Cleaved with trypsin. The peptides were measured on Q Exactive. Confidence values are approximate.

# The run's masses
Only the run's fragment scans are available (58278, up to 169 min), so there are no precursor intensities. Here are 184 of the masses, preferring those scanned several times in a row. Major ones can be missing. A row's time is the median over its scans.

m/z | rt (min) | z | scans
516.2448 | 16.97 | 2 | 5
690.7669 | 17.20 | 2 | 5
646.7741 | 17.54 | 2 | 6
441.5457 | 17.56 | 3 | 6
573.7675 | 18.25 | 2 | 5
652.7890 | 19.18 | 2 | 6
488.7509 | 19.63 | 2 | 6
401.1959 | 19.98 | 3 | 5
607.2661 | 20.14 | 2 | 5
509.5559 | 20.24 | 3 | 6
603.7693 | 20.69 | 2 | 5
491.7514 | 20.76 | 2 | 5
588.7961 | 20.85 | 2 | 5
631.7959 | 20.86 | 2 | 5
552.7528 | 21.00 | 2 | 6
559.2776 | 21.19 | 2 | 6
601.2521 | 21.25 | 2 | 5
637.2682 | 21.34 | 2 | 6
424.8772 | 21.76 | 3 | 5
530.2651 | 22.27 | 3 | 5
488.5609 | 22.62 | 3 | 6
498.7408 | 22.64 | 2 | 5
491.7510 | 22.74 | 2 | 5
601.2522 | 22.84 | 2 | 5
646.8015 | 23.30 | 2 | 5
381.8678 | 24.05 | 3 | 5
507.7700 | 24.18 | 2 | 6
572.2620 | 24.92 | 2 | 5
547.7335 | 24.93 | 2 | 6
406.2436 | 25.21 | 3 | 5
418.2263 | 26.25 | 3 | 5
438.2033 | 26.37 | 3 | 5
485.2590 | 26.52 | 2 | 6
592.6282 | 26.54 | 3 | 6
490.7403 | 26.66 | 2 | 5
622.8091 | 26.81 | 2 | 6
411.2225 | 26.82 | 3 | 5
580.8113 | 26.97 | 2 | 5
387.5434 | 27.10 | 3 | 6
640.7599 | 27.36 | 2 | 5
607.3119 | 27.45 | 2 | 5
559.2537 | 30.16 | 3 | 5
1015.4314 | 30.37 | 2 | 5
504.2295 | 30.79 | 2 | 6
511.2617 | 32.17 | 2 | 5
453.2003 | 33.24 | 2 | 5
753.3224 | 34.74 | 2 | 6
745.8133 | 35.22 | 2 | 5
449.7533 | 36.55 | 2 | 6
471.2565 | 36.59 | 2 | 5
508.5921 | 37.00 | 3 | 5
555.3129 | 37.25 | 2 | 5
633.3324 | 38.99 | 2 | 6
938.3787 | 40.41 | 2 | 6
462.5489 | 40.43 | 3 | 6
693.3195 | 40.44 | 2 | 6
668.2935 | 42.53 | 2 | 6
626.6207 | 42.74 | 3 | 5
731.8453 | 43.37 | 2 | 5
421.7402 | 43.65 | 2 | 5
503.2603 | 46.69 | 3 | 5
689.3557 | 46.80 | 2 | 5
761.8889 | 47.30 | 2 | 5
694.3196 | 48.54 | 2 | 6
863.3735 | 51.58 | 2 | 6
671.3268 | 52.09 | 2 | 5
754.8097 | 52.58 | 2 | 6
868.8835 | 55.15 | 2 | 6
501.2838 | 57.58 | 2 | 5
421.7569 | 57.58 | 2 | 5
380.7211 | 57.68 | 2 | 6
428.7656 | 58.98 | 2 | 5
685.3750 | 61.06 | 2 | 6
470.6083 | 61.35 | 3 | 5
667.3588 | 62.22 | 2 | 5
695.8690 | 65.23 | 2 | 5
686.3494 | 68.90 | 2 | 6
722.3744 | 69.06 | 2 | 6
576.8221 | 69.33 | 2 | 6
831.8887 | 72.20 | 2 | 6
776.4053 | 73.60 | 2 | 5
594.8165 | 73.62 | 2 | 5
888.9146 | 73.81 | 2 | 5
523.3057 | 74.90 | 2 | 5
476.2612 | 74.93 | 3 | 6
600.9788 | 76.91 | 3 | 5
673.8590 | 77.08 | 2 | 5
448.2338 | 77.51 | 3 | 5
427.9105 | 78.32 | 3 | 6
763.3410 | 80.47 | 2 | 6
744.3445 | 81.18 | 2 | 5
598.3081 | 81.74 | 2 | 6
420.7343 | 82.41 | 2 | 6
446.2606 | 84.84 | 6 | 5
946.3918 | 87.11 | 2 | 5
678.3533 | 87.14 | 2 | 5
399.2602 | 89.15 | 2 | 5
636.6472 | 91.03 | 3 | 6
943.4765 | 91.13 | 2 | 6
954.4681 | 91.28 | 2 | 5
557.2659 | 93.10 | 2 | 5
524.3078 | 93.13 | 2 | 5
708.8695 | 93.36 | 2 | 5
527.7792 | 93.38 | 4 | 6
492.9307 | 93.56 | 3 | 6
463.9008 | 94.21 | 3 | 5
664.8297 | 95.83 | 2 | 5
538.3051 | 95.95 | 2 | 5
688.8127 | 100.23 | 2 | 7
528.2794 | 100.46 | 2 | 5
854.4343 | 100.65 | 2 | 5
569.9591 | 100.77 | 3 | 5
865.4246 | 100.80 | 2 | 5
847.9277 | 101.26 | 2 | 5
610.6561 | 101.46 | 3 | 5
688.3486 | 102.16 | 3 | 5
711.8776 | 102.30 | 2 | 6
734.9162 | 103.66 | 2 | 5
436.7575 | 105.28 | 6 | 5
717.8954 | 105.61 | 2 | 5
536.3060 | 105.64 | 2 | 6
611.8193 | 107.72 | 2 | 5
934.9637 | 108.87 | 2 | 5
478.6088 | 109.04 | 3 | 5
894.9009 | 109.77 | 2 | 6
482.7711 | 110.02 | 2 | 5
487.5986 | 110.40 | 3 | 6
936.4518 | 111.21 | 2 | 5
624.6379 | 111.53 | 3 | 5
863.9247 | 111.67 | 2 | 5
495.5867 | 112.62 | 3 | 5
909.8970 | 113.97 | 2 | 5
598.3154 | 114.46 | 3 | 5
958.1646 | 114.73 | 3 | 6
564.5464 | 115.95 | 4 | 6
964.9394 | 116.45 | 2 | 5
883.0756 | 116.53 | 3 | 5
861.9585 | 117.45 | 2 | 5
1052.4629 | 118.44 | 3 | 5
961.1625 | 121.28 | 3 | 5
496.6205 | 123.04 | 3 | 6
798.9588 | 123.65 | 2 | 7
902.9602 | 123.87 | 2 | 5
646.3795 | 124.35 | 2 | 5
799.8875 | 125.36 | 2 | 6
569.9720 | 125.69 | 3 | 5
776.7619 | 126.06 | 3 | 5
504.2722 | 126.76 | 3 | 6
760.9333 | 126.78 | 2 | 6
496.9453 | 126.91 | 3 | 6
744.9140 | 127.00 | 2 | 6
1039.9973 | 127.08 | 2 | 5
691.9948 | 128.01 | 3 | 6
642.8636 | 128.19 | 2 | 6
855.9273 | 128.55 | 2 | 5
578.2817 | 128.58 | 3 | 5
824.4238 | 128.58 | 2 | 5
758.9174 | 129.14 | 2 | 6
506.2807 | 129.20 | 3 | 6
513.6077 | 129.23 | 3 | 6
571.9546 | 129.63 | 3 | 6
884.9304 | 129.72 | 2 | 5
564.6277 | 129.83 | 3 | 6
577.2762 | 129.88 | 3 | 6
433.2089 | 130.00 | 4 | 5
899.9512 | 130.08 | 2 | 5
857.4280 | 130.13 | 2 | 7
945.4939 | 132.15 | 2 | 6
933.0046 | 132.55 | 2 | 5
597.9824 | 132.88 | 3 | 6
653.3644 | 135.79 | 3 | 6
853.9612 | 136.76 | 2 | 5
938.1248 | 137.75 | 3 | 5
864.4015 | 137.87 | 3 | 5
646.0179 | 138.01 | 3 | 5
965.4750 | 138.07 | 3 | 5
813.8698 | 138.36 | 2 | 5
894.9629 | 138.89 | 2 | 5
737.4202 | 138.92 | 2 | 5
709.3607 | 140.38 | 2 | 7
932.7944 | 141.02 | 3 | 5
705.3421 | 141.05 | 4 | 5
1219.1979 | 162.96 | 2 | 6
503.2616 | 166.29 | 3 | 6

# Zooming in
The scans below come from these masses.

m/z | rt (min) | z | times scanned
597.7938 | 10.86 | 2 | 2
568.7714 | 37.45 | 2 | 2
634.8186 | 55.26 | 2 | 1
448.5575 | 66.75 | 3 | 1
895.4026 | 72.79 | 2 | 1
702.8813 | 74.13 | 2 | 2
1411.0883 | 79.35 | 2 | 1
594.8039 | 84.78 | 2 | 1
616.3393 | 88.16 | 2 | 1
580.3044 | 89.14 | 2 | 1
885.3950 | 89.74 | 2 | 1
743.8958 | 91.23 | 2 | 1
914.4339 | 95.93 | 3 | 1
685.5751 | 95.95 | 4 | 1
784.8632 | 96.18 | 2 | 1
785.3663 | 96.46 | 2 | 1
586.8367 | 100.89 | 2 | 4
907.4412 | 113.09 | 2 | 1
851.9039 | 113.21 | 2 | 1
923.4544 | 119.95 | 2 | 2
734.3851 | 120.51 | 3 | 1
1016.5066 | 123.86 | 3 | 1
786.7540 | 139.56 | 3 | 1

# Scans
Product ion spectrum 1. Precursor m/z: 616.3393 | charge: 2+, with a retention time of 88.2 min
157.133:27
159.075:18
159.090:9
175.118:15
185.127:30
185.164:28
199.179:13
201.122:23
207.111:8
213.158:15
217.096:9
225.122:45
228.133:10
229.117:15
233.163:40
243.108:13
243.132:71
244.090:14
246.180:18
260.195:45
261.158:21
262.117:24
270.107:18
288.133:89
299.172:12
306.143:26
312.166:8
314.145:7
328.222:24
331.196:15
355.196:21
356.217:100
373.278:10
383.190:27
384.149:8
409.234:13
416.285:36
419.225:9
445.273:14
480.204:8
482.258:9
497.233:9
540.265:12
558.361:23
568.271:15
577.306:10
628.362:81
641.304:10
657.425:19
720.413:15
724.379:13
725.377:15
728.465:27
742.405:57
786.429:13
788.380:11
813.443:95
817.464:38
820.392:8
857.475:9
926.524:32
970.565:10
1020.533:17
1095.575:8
Best hit: GTFLANPDGIVK - very likely, 95%
Assignments:
| m/z | ion |
|---|---|
| 159.08 | b2 |
| 246.18 | y2 |
| 270.11 | int. PDG |
| 288.13 | b3-18 |
| 299.17 | int. LAN |
| 306.14 | b3 |
| 383.19 | int. PDGI |
| 384.15 | int. NPDG |
| 416.29 | y4 |
| 419.23 | b4 |
| 482.26 | int. PDGIV |
| 628.36 | y6 |
| 725.38 | y7-17 |
| 742.41 | y7 |
| 813.44 | y8 |
| 926.52 | y9 |

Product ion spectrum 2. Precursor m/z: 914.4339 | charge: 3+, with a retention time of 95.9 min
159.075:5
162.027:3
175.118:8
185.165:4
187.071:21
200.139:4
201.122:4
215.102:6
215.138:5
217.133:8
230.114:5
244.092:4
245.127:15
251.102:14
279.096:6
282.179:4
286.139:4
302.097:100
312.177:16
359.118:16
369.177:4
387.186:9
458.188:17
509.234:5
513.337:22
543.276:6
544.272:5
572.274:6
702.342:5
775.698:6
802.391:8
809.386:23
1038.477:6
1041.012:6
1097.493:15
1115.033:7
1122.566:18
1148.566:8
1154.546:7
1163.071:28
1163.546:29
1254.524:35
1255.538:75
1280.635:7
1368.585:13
Best hit: ADDLPFYTVDHAN[Deamidated]GTPC[Carbamidomethyl]THNPLGVK selected as M+1 - likely, 75%; ADDLPFYTVDHANGTPC[Carbamidomethyl]THNPLGVK selected as M+2 - long shot, 15%
Assignments for the leading candidate:
| m/z | ion |
|---|---|
| 159.08 | a2 |
| 187.07 | b2 |
| 244.09 | int. AN[Deamidated]G |
| 302.10 | b3 |
| 509.23 | int. PFYT |
| 513.34 | y5 |
| 1122.57 | y10 |
| 1154.55 | y21-18(2+) |
| 1163.55 | y21(2+) |
| 1280.64 | y12 |

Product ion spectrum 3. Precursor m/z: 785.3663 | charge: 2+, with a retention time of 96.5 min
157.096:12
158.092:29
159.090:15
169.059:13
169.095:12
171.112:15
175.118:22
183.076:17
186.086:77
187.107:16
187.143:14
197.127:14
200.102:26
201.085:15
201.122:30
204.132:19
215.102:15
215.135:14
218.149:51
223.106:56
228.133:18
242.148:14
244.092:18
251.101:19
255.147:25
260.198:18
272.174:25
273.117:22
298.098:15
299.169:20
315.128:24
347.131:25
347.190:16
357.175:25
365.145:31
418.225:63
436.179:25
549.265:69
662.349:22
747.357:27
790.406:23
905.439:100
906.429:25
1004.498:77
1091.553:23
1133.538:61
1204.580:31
Best hit: YSNAEVDQLMAEAK selected as M+1 - near certain, 99%
Assignments:
| m/z | ion |
|---|---|
| 158.09 | int. NA-28 |
| 183.08 | int. AE-18 |
| 186.09 | int. NA |
| 187.11 | int. VD-28 |
| 201.09 | int. AE |
| 201.12 | y2-17 |
| 215.10 | int. VD |
| 218.15 | y2 |
| 223.11 | a2 |
| 242.15 | int. QL |
| 244.09 | int. DQ |
| 251.10 | b2 |
| 273.12 | int. SNA |
| 315.13 | int. NAE |
| 347.13 | b3-18 |
| 347.19 | y3 |
| 357.18 | int. DQL |
| 365.15 | b3 |
| 418.23 | y4 |
| 436.18 | b4 |
| 549.27 | y5 |
| 662.35 | y6 |
| 790.41 | y7 |
| 905.44 | y8 |
| 1004.50 | y9 |
| 1133.54 | y10 |
| 1204.58 | y11 |

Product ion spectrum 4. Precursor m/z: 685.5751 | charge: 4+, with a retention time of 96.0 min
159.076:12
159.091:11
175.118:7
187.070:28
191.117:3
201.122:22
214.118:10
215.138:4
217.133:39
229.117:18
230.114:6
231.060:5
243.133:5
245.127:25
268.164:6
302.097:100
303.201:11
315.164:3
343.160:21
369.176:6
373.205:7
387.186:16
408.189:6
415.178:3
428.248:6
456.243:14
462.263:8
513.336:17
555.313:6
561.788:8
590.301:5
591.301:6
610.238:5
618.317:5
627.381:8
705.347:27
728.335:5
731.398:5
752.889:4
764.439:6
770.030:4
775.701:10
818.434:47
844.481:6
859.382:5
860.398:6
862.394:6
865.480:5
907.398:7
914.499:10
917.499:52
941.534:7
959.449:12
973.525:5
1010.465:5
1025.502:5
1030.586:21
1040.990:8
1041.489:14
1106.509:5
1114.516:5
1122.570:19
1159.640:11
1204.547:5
Best hit: ADDLPFYTVDHANGTPC[Carbamidomethyl]THNPLGVK - near certain, 99%
Assignments:
| m/z | ion |
|---|---|
| 159.08 | a2 |
| 187.07 | b2 |
| 268.16 | int. PLG |
| 302.10 | b3 |
| 303.20 | y3 |
| 387.19 | a4 |
| 408.19 | int. PFY |
| 415.18 | b4 |
| 513.34 | y5 |
| 561.79 | y10(2+) |
| 610.24 | int. PC[Carbamidomethyl]THN |
| 627.38 | y6 |
| 764.44 | y7 |
| 775.70 | y21(3+) |
| 865.48 | y8 |
| 959.45 | y18(2+) |
| 1025.50 | y9 |
| 1040.99 | y19(2+) |
| 1041.49 | y19(2+) 13C |
| 1114.52 | y20(2+) |
| 1122.57 | y10 |

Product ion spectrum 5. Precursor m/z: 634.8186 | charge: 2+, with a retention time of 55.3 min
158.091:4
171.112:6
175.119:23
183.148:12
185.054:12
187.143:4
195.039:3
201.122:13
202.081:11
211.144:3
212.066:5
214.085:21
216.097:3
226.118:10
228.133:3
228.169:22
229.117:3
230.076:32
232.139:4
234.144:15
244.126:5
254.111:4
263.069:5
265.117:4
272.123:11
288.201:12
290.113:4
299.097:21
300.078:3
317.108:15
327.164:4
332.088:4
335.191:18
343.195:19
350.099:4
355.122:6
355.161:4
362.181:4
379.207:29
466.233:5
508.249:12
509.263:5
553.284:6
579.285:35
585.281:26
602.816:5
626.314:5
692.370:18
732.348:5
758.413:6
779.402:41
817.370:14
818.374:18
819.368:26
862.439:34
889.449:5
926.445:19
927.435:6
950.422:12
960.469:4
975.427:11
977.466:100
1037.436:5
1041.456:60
Best hit: VKDM[Oxidation]SLAEFGR - near certain, 99%
Assignments:
| m/z | ion |
|---|---|
| 158.09 | y1-17 |
| 175.12 | y1 |
| 211.14 | b2-17 |
| 228.17 | b2 |
| 232.14 | y2 |
| 332.09 | int. DM[Oxidation]S-18 |
| 343.20 | b3 |
| 350.10 | int. DM[Oxidation]S |
| 362.18 | y3-17 |
| 379.21 | y3 |
| 508.25 | y4 |
| 553.28 | y10-64(2+) |
| 579.29 | y5 |
| 585.28 | y10(2+) |
| 602.82 | prec-64(2+) |
| 692.37 | y6 |
| 779.40 | y7 |
| 862.44 | y8-64 |
| 926.45 | y8 |
| 977.47 | y9-64 |
| 1041.46 | y9 |

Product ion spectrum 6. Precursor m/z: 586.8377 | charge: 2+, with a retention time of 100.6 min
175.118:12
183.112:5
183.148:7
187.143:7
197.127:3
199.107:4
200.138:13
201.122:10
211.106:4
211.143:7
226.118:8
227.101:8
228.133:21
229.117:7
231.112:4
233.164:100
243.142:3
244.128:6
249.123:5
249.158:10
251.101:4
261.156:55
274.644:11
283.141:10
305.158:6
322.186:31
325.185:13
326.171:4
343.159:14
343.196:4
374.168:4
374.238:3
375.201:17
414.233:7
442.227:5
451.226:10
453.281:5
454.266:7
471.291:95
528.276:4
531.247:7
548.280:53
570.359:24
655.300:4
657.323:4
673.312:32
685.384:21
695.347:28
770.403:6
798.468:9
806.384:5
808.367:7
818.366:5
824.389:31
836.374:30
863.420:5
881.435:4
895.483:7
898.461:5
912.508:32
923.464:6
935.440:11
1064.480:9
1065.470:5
Best hit: FINLDVPINK - near certain, 99%
Assignments:
| m/z | ion |
|---|---|
| 183.15 | int. PI-28 |
| 197.13 | int. VP |
| 200.14 | int. IN-28 |
| 201.12 | int. LD-28 |
| 211.14 | int. PI |
| 228.13 | int. IN |
| 229.12 | int. LD |
| 233.16 | a2 |
| 243.14 | y2-18 |
| 244.13 | y2-17 |
| 261.16 | b2 |
| 325.19 | int. PIN |
| 343.16 | int. NLD |
| 343.20 | y6(2+) |
| 374.24 | y3 |
| 375.20 | b3 |
| 442.23 | int. NLDV |
| 453.28 | y4-18 |
| 454.27 | y4-17 |
| 471.29 | y4 |
| 570.36 | y5 |
| 685.38 | y6 |
| 798.47 | y7 |
| 895.48 | b8-17 |
| 912.51 | b8 |

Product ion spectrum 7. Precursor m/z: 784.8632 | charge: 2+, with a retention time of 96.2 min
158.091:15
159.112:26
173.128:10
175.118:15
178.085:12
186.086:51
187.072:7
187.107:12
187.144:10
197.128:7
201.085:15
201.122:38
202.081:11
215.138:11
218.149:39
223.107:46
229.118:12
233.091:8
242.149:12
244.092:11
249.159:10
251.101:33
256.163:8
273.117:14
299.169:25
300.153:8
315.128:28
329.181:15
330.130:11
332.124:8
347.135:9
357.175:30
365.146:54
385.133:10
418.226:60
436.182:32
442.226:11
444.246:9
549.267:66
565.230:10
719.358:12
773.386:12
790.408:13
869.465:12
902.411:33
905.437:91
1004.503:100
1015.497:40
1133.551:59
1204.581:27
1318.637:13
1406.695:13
Best hit: YSNAEVDQLMAEAK - near certain, 99%
Assignments:
| m/z | ion |
|---|---|
| 158.09 | int. NA-28 |
| 186.09 | int. NA |
| 201.09 | int. AE |
| 201.12 | y2-17 |
| 202.08 | int. SN |
| 218.15 | y2 |
| 223.11 | a2 |
| 229.12 | int. EV |
| 233.09 | b2-18 |
| 242.15 | int. QL |
| 244.09 | int. DQ |
| 251.10 | b2 |
| 273.12 | int. SNA |
| 300.15 | int. AEV |
| 315.13 | int. NAE |
| 329.18 | y3-18 |
| 332.12 | int. MAE |
| 347.14 | b3-18 |
| 357.18 | int. DQL |
| 365.15 | b3 |
| 418.23 | y4 |
| 436.18 | b4 |
| 549.27 | y5 |
| 565.23 | b5 |
| 773.39 | y7-17 |
| 790.41 | y7 |
| 905.44 | y8 |
| 1004.50 | y9 |
| 1133.55 | y10 |
| 1204.58 | y11 |
| 1318.64 | y12 |

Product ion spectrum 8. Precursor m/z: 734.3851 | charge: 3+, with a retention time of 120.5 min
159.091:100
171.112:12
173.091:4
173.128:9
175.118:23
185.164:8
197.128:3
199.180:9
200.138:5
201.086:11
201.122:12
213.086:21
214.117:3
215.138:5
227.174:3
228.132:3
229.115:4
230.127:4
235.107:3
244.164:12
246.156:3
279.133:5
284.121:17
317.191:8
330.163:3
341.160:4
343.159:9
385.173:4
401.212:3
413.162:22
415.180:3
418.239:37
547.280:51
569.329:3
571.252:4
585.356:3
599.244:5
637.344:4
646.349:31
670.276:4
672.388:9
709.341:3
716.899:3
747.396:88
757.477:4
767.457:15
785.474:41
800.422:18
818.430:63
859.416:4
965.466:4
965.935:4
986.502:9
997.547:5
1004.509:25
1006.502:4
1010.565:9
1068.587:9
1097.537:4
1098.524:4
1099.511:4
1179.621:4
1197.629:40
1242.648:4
Best hit: KLELTSIPDAEWATVETAAR - near certain, 99%
Assignments:
| m/z | ion |
|---|---|
| 159.09 | Imm-W |
| 173.09 | int. AT |
| 173.13 | int. SI-28 |
| 175.12 | y1 |
| 197.13 | int. LT-18 |
| 201.09 | int. AE |
| 201.12 | int. SI |
| 213.09 | int. PD |
| 215.14 | int. LT |
| 229.12 | int. VE |
| 246.16 | y2 |
| 284.12 | int. PDA |
| 317.19 | y3 |
| 330.16 | int. TVE |
| 401.21 | y4-17 |
| 413.16 | int. PDAE |
| 418.24 | y4 |
| 547.28 | y5 |
| 585.36 | b5 |
| 599.24 | int. PDAEW |
| 646.35 | y6 |
| 670.28 | int. PDAEWA |
| 672.39 | b6 |
| 747.40 | y7 |
| 757.48 | a7 |
| 767.46 | b7-18 |
| 785.47 | b7 |
| 800.42 | y8-18 |
| 818.43 | y8 |
| 859.42 | y16(2+) |
| 986.50 | y9-18 |
| 997.55 | b9 |
| 1004.51 | y9 |
| 1068.59 | b10 |
| 1179.62 | b11-18 |
| 1197.63 | b11 |

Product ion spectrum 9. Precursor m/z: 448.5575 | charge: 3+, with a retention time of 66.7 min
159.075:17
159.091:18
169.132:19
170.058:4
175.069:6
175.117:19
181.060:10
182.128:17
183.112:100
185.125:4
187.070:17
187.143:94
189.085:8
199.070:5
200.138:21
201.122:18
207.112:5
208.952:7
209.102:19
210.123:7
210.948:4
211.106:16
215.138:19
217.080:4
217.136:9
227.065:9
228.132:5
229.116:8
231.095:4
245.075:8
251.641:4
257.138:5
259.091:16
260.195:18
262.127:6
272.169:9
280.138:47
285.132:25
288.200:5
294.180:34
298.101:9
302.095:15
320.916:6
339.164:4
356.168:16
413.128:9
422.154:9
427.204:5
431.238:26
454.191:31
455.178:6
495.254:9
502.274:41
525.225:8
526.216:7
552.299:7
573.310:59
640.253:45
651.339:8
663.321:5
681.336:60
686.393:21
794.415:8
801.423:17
Best hit: QVEDADLAAHFK - near certain, 99%
Assignments:
| m/z | ion |
|---|---|
| 200.14 | a2 |
| 210.12 | b2-18 |
| 211.11 | b2-17 |
| 228.13 | b2 |
| 251.64 | y4(2+) |
| 280.14 | int. AAH |
| 294.18 | y2 |
| 302.10 | int. DAD |
| 339.16 | b3-18 |
| 356.17 | int. AHF |
| 427.20 | int. AAHF |
| 431.24 | y3 |
| 454.19 | b4-18 |
| 455.18 | b4-17 |
| 502.27 | y4 |
| 525.23 | b5-18 |
| 526.22 | b5-17 |
| 573.31 | y5 |
| 640.25 | b6-18 |
| 686.39 | y6 |
| 801.42 | y7 |

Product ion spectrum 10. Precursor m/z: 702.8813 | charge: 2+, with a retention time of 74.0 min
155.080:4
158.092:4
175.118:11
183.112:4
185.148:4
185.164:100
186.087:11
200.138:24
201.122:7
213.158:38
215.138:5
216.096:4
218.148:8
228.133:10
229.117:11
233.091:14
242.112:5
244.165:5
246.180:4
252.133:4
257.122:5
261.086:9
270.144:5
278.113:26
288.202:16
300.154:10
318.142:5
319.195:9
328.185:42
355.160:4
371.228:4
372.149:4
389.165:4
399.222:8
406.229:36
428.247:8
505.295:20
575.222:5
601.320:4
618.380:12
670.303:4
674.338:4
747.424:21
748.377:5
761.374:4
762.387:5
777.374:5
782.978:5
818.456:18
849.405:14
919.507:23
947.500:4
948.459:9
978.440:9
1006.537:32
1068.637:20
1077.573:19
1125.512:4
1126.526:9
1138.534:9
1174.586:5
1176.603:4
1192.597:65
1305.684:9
Best hit: VLDASTAEIVSTAK - near certain, 99%
Assignments:
| m/z | ion |
|---|---|
| 185.16 | a2 |
| 200.14 | y2-18 |
| 201.12 | y2-17 |
| 213.16 | b2 |
| 218.15 | y2 |
| 229.12 | int. LD |
| 300.15 | int. LDA |
| 319.20 | y3 |
| 328.19 | b3 |
| 371.23 | a4 |
| 389.17 | int. STAE |
| 399.22 | b4 |
| 406.23 | y4 |
| 505.30 | y5 |
| 618.38 | y6 |
| 747.42 | y7 |
| 818.46 | y8 |
| 919.51 | y9 |
| 1006.54 | y10 |
| 1077.57 | y11 |
| 1174.59 | y12-18 |
| 1192.60 | y12 |
| 1305.68 | y13 |

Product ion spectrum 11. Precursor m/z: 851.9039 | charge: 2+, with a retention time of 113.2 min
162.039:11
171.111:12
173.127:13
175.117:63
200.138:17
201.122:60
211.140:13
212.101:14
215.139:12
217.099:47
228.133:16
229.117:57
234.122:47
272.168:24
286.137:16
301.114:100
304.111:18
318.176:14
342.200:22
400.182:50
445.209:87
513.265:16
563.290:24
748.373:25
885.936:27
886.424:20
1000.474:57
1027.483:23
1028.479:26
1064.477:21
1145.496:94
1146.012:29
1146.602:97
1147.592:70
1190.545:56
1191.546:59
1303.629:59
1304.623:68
Best hit: GDQVLYTSFESGFPR - near certain, 99%
Assignments:
| m/z | ion |
|---|---|
| 175.12 | y1 |
| 272.17 | y2 |
| 301.11 | b3 |
| 400.18 | b4 |
| 513.27 | b5 |
| 563.29 | y5 |
| 1027.48 | y9 |
| 1028.48 | y9 13C |
| 1190.55 | y10 |
| 1191.55 | y10 13C |
| 1303.63 | y11 |
| 1304.62 | y11 13C |

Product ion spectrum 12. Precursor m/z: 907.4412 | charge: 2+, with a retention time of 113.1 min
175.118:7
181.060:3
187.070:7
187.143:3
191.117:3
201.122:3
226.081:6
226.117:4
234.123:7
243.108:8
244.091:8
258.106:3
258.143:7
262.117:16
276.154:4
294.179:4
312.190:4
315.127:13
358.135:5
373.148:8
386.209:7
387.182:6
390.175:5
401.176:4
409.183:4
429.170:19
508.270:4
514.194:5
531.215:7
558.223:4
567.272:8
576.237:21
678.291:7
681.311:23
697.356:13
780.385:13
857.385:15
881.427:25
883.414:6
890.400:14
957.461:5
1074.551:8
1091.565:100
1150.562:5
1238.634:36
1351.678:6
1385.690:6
Best hit: ADQNFFPLTVNYQEK - near certain, 99%
Assignments:
| m/z | ion |
|---|---|
| 187.07 | b2 |
| 201.12 | int. TV |
| 234.12 | int. NF-28 |
| 243.11 | int. QN |
| 244.09 | int. DQ |
| 258.11 | int. QE |
| 258.14 | y2-18 |
| 262.12 | int. NF |
| 276.15 | y2 |
| 294.18 | int. PLT-18 |
| 312.19 | int. PLT |
| 315.13 | b3 |
| 358.14 | int. DQN |
| 387.18 | y3-17 |
| 390.18 | int. QNF |
| 401.18 | a4 |
| 409.18 | int. NFF |
| 429.17 | b4 |
| 558.22 | b5-18 |
| 567.27 | y4 |
| 576.24 | b5 |
| 681.31 | y5 |
| 780.39 | y6 |
| 881.43 | y7 |
| 1074.55 | y9-17 |
| 1091.57 | y9 |
| 1238.63 | y10 |
| 1385.69 | y11 |

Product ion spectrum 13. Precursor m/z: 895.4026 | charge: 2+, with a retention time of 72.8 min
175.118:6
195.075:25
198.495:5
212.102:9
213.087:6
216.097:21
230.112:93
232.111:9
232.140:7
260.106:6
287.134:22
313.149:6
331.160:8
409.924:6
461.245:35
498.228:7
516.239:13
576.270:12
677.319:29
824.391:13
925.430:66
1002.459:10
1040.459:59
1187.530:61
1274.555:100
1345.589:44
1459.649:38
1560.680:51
Best hit: TQTNASFDTFTDTQGR - near certain, 99%
Assignments:
| m/z | ion |
|---|---|
| 175.12 | y1 |
| 212.10 | b2-18 |
| 213.09 | b2-17 |
| 216.10 | int. TN |
| 230.11 | b2 |
| 232.14 | y2 |
| 287.13 | int. TNA |
| 313.15 | b3-18 |
| 331.16 | b3 |
| 461.25 | y4 |
| 498.23 | b5-18 |
| 516.24 | b5 |
| 576.27 | y5 |
| 677.32 | y6 |
| 824.39 | y7 |
| 925.43 | y8 |
| 1040.46 | y9 |
| 1187.53 | y10 |
| 1274.56 | y11 |
| 1345.59 | y12 |
| 1459.65 | y13 |
| 1560.68 | y14 |

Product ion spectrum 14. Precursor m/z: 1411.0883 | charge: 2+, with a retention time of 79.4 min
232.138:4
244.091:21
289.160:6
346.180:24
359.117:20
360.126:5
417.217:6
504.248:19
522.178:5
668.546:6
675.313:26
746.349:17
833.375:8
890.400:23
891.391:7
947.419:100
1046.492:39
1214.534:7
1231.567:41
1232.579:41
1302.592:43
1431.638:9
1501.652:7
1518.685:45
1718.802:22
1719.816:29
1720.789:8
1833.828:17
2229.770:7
Best hit: NEDYSDTYDSLSEAGQVGGSAGNSAGGGR - near certain, 99%
Assignments:
| m/z | ion |
|---|---|
| 232.14 | y2 |
| 244.09 | b2 |
| 289.16 | y3 |
| 346.18 | y4 |
| 359.12 | b3 |
| 417.22 | y5 |
| 504.25 | y6 |
| 522.18 | b4 |
| 675.31 | y8 |
| 746.35 | y9 |
| 833.38 | y10 |
| 890.40 | y11 |
| 947.42 | y12 |
| 1046.49 | y13 |
| 1214.53 | y15-17 |
| 1231.57 | y15 |
| 1232.58 | y15 13C |
| 1302.59 | y16 |
| 1431.64 | y17 |
| 1501.65 | y18-17 |
| 1518.69 | y18 |
| 1718.80 | y20 |
| 1719.82 | y20 13C |
| 1833.83 | y21 |

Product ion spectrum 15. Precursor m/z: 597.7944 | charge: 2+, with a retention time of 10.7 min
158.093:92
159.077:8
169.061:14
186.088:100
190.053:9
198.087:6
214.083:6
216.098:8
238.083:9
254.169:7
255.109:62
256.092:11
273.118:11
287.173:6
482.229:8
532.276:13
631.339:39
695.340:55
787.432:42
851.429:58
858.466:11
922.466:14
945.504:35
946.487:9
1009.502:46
Best hit: NASAGVVNM[Oxidation]TSK - very likely, 90%
Assignments:
| m/z | ion |
|---|---|
| 158.09 | a2 |
| 159.08 | int. AS |
| 169.06 | b2-17 |
| 186.09 | b2 |
| 198.09 | int. SAG-18 |
| 216.10 | int. SAG |
| 255.11 | b3-18 |
| 256.09 | b3-17 |
| 273.12 | b3 |
| 482.23 | y4 |
| 532.28 | y5-64 |
| 631.34 | y6-64 |
| 695.34 | y6 |
| 787.43 | y8-64 |
| 851.43 | y8 |
| 858.47 | y9-64 |
| 922.47 | y9 |
| 945.50 | y10-64 |
| 1009.50 | y10 |

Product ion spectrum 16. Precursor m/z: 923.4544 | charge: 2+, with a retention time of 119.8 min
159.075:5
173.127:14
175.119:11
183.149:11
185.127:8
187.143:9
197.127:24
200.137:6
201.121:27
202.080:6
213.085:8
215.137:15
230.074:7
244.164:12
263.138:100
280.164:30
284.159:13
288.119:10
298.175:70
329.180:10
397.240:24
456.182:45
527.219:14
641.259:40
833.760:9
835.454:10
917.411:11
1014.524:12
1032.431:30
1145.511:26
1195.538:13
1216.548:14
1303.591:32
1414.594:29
Best hit: ITTVQSAIDYINAHNDA - near certain, 99%
Assignments:
| m/z | ion |
|---|---|
| 159.08 | int. SA |
| 173.13 | int. TV-28 |
| 185.13 | int. AI |
| 187.14 | a2 |
| 197.13 | b2-18 |
| 201.12 | int. TV |
| 202.08 | int. ND-28 |
| 215.14 | b2 |
| 230.07 | int. ND |
| 298.18 | b3-18 |
| 329.18 | int. TVQ |
| 397.24 | b4-18 |
| 456.18 | y4 |
| 527.22 | y5 |
| 641.26 | y6 |
| 917.41 | y8 |
| 1032.43 | y9 |
| 1145.51 | y10 |
| 1216.55 | y11 |
| 1303.59 | y12 |
| 1414.59 | y13-17 |

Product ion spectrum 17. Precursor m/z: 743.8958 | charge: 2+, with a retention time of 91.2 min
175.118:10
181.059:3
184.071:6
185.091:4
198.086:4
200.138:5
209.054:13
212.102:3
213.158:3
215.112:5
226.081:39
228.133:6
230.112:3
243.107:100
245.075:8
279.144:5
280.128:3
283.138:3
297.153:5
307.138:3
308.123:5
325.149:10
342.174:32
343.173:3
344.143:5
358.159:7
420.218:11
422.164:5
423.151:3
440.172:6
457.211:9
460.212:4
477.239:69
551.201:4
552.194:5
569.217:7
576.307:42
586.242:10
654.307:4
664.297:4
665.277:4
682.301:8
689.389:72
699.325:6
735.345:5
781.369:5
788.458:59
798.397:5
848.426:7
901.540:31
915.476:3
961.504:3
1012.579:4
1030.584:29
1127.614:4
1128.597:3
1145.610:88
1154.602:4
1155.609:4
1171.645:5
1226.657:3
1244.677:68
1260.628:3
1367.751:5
Best hit: NQVDELVLVGGSTR - near certain, 99%
Assignments:
| m/z | ion |
|---|---|
| 175.12 | y1 |
| 200.14 | int. QV-28 |
| 213.16 | int. LV |
| 215.11 | a2 |
| 226.08 | b2-17 |
| 228.13 | int. QV |
| 243.11 | b2 |
| 245.08 | int. DE |
| 325.15 | b3-17 |
| 342.17 | b3 |
| 344.14 | int. VDE |
| 358.16 | int. DEL |
| 420.22 | y4 |
| 440.17 | b4-17 |
| 460.21 | y5-17 |
| 477.24 | y5 |
| 569.22 | b5-17 |
| 576.31 | y6 |
| 586.24 | b5 |
| 682.30 | b6-17 |
| 689.39 | y7 |
| 699.33 | b6 |
| 781.37 | b7-17 |
| 788.46 | y8 |
| 798.40 | b7 |
| 901.54 | y9 |
| 1012.58 | y10-18 |
| 1030.58 | y10 |
| 1145.61 | y11 |
| 1226.66 | y12-18 |
| 1244.68 | y12 |

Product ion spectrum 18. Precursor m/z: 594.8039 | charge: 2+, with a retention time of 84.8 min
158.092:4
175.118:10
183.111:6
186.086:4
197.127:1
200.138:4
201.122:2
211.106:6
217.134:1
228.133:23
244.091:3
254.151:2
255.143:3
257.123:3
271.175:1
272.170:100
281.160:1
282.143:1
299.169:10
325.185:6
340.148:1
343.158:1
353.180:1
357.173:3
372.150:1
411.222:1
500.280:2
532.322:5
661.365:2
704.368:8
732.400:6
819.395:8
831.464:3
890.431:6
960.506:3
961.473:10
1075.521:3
Best hit: INAADGFLDPR - near certain, 99%
Assignments:
| m/z | ion |
|---|---|
| 158.09 | y1-17 |
| 175.12 | y1 |
| 186.09 | int. NA |
| 200.14 | a2 |
| 211.11 | b2-17 |
| 228.13 | b2 |
| 244.09 | int. ADG |
| 255.14 | y2-17 |
| 257.12 | int. NAA |
| 271.18 | a3 |
| 272.17 | y2 |
| 281.16 | b3-18 |
| 282.14 | b3-17 |
| 299.17 | b3 |
| 353.18 | b4-17 |
| 372.15 | int. NAAD |
| 500.28 | y4 |
| 704.37 | y6 |
| 819.40 | y7 |
| 890.43 | y8 |
| 961.47 | y9 |

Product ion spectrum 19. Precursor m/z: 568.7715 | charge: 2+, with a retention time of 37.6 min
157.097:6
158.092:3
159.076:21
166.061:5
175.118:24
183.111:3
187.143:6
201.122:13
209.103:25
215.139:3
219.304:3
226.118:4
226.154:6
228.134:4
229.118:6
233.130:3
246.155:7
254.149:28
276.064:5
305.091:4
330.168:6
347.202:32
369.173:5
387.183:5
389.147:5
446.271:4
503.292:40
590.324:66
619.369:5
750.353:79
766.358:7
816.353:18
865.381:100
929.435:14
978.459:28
Best hit: GTLDC[Carbamidomethyl]SGVTAR - near certain, 99%
Assignments:
| m/z | ion |
|---|---|
| 157.10 | int. GV |
| 158.09 | y1-17 |
| 159.08 | b2 |
| 175.12 | y1 |
| 183.11 | int. VT-18 |
| 187.14 | int. TL-28 |
| 201.12 | int. VT |
| 215.14 | int. TL |
| 229.12 | int. LD |
| 246.16 | y2 |
| 254.15 | b3-18 |
| 276.06 | int. DC[Carbamidomethyl] |
| 305.09 | int. C[Carbamidomethyl]SG |
| 347.20 | y3 |
| 369.17 | b4-18 |
| 387.18 | b4 |
| 389.15 | int. LDC[Carbamidomethyl] |
| 446.27 | y4 |
| 503.29 | y5 |
| 590.32 | y6 |
| 750.35 | y7 |
| 865.38 | y8 |
| 978.46 | y9 |

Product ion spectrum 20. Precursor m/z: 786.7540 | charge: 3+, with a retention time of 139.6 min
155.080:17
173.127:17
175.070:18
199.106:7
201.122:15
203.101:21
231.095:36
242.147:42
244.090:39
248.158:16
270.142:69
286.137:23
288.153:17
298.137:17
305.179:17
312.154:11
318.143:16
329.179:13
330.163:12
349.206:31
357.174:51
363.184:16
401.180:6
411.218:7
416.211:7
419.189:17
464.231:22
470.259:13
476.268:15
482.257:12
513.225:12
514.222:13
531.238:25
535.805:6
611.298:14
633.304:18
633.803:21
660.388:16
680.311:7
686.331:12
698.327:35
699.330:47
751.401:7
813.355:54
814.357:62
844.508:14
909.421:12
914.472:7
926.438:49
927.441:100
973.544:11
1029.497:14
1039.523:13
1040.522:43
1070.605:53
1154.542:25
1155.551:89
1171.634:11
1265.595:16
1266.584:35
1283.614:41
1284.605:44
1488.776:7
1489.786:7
Best hit: no reliable match

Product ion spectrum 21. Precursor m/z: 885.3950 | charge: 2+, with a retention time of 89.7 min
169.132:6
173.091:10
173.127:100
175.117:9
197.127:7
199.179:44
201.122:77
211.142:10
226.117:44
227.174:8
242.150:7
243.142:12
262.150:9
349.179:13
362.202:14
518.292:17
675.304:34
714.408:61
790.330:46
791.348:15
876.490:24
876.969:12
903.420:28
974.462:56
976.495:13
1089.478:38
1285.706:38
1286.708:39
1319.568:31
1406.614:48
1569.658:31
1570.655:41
Best hit: TVYSTEDAIDYYSSR - near certain, 99%
Assignments:
| m/z | ion |
|---|---|
| 173.13 | a2 |
| 175.12 | y1 |
| 201.12 | b2 |
| 262.15 | y2 |
| 349.18 | y3 |
| 675.30 | y5 |
| 790.33 | y6 |
| 903.42 | y7 |
| 1089.48 | y9 |
| 1319.57 | y11 |
| 1569.66 | y13 |
| 1570.66 | y13 13C |

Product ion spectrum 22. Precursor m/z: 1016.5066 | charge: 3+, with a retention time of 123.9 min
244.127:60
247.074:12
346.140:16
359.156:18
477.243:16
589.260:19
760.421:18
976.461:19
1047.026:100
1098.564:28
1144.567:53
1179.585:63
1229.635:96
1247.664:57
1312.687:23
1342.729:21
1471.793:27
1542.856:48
Best hit: SGVVDMVYTPGSFYAGALPEKDALVTSNR selected as M+3 - very likely, 90%
Assignments:
| m/z | ion |
|---|---|
| 244.13 | b3 |
| 247.07 | int. DM |
| 346.14 | int. VDM |
| 477.24 | y4 |
| 589.26 | b6 |
| 760.42 | y7 |
| 1047.03 | y20(2+) |
| 1229.64 | y11 |
| 1342.73 | y12 |

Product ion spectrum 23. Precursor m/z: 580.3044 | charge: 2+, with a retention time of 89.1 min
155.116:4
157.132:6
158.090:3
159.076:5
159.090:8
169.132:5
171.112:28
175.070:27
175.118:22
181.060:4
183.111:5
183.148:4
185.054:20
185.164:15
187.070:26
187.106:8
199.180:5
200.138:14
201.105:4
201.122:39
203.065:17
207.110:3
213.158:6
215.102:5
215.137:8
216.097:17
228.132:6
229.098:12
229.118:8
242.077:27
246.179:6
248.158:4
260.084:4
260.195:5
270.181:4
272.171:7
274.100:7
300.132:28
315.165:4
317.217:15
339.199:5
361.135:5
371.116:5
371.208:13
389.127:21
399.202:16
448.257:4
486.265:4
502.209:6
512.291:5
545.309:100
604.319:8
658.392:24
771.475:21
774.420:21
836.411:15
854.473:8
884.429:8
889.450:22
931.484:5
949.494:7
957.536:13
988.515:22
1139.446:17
Best hit: DSGELIPMAVK - near certain, 99%
Assignments:
| m/z | ion |
|---|---|
| 175.07 | a2 |
| 185.05 | b2-18 |
| 203.07 | b2 |
| 242.08 | b3-18 |
| 246.18 | y2 |
| 260.08 | b3 |
| 274.10 | int. SGE |
| 317.22 | y3 |
| 361.14 | a4 |
| 371.12 | b4-18 |
| 389.13 | b4 |
| 399.20 | int. PMAV |
| 448.26 | y4 |
| 502.21 | b5 |
| 545.31 | y5 |
| 658.39 | y6 |
| 771.48 | y7 |
| 957.54 | y9 |

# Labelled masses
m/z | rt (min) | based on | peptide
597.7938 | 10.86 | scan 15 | NASAGVVNM[Oxidation]TSK
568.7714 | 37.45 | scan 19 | GTLDC[Carbamidomethyl]SGVTAR
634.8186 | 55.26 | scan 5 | VKDM[Oxidation]SLAEFGR
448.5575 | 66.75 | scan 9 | QVEDADLAAHFK
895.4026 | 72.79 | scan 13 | TQTNASFDTFTDTQGR
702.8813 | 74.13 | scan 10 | VLDASTAEIVSTAK
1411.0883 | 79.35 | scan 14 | NEDYSDTYDSLSEAGQVGGSAGNSAGGGR
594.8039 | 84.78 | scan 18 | INAADGFLDPR
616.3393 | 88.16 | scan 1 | GTFLANPDGIVK
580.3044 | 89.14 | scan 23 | DSGELIPMAVK
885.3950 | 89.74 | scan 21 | TVYSTEDAIDYYSSR
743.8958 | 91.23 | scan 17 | NQVDELVLVGGSTR
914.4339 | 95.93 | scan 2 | ADDLPFYTVDHAN[Deamidated]GTPC[Carbamidomethyl]THNPLGVK selected as M+1 (uncertain)
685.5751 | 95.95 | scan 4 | ADDLPFYTVDHANGTPC[Carbamidomethyl]THNPLGVK
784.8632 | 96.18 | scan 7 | YSNAEVDQLMAEAK
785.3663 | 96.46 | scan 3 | YSNAEVDQLMAEAK selected as M+1
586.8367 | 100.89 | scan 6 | FINLDVPINK
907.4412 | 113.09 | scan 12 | ADQNFFPLTVNYQEK
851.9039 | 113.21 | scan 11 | GDQVLYTSFESGFPR
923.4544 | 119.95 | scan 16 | ITTVQSAIDYINAHNDA
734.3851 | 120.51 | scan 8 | KLELTSIPDAEWATVETAAR
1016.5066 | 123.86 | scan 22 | SGVVDMVYTPGSFYAGALPEKDALVTSNR selected as M+3
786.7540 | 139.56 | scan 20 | no label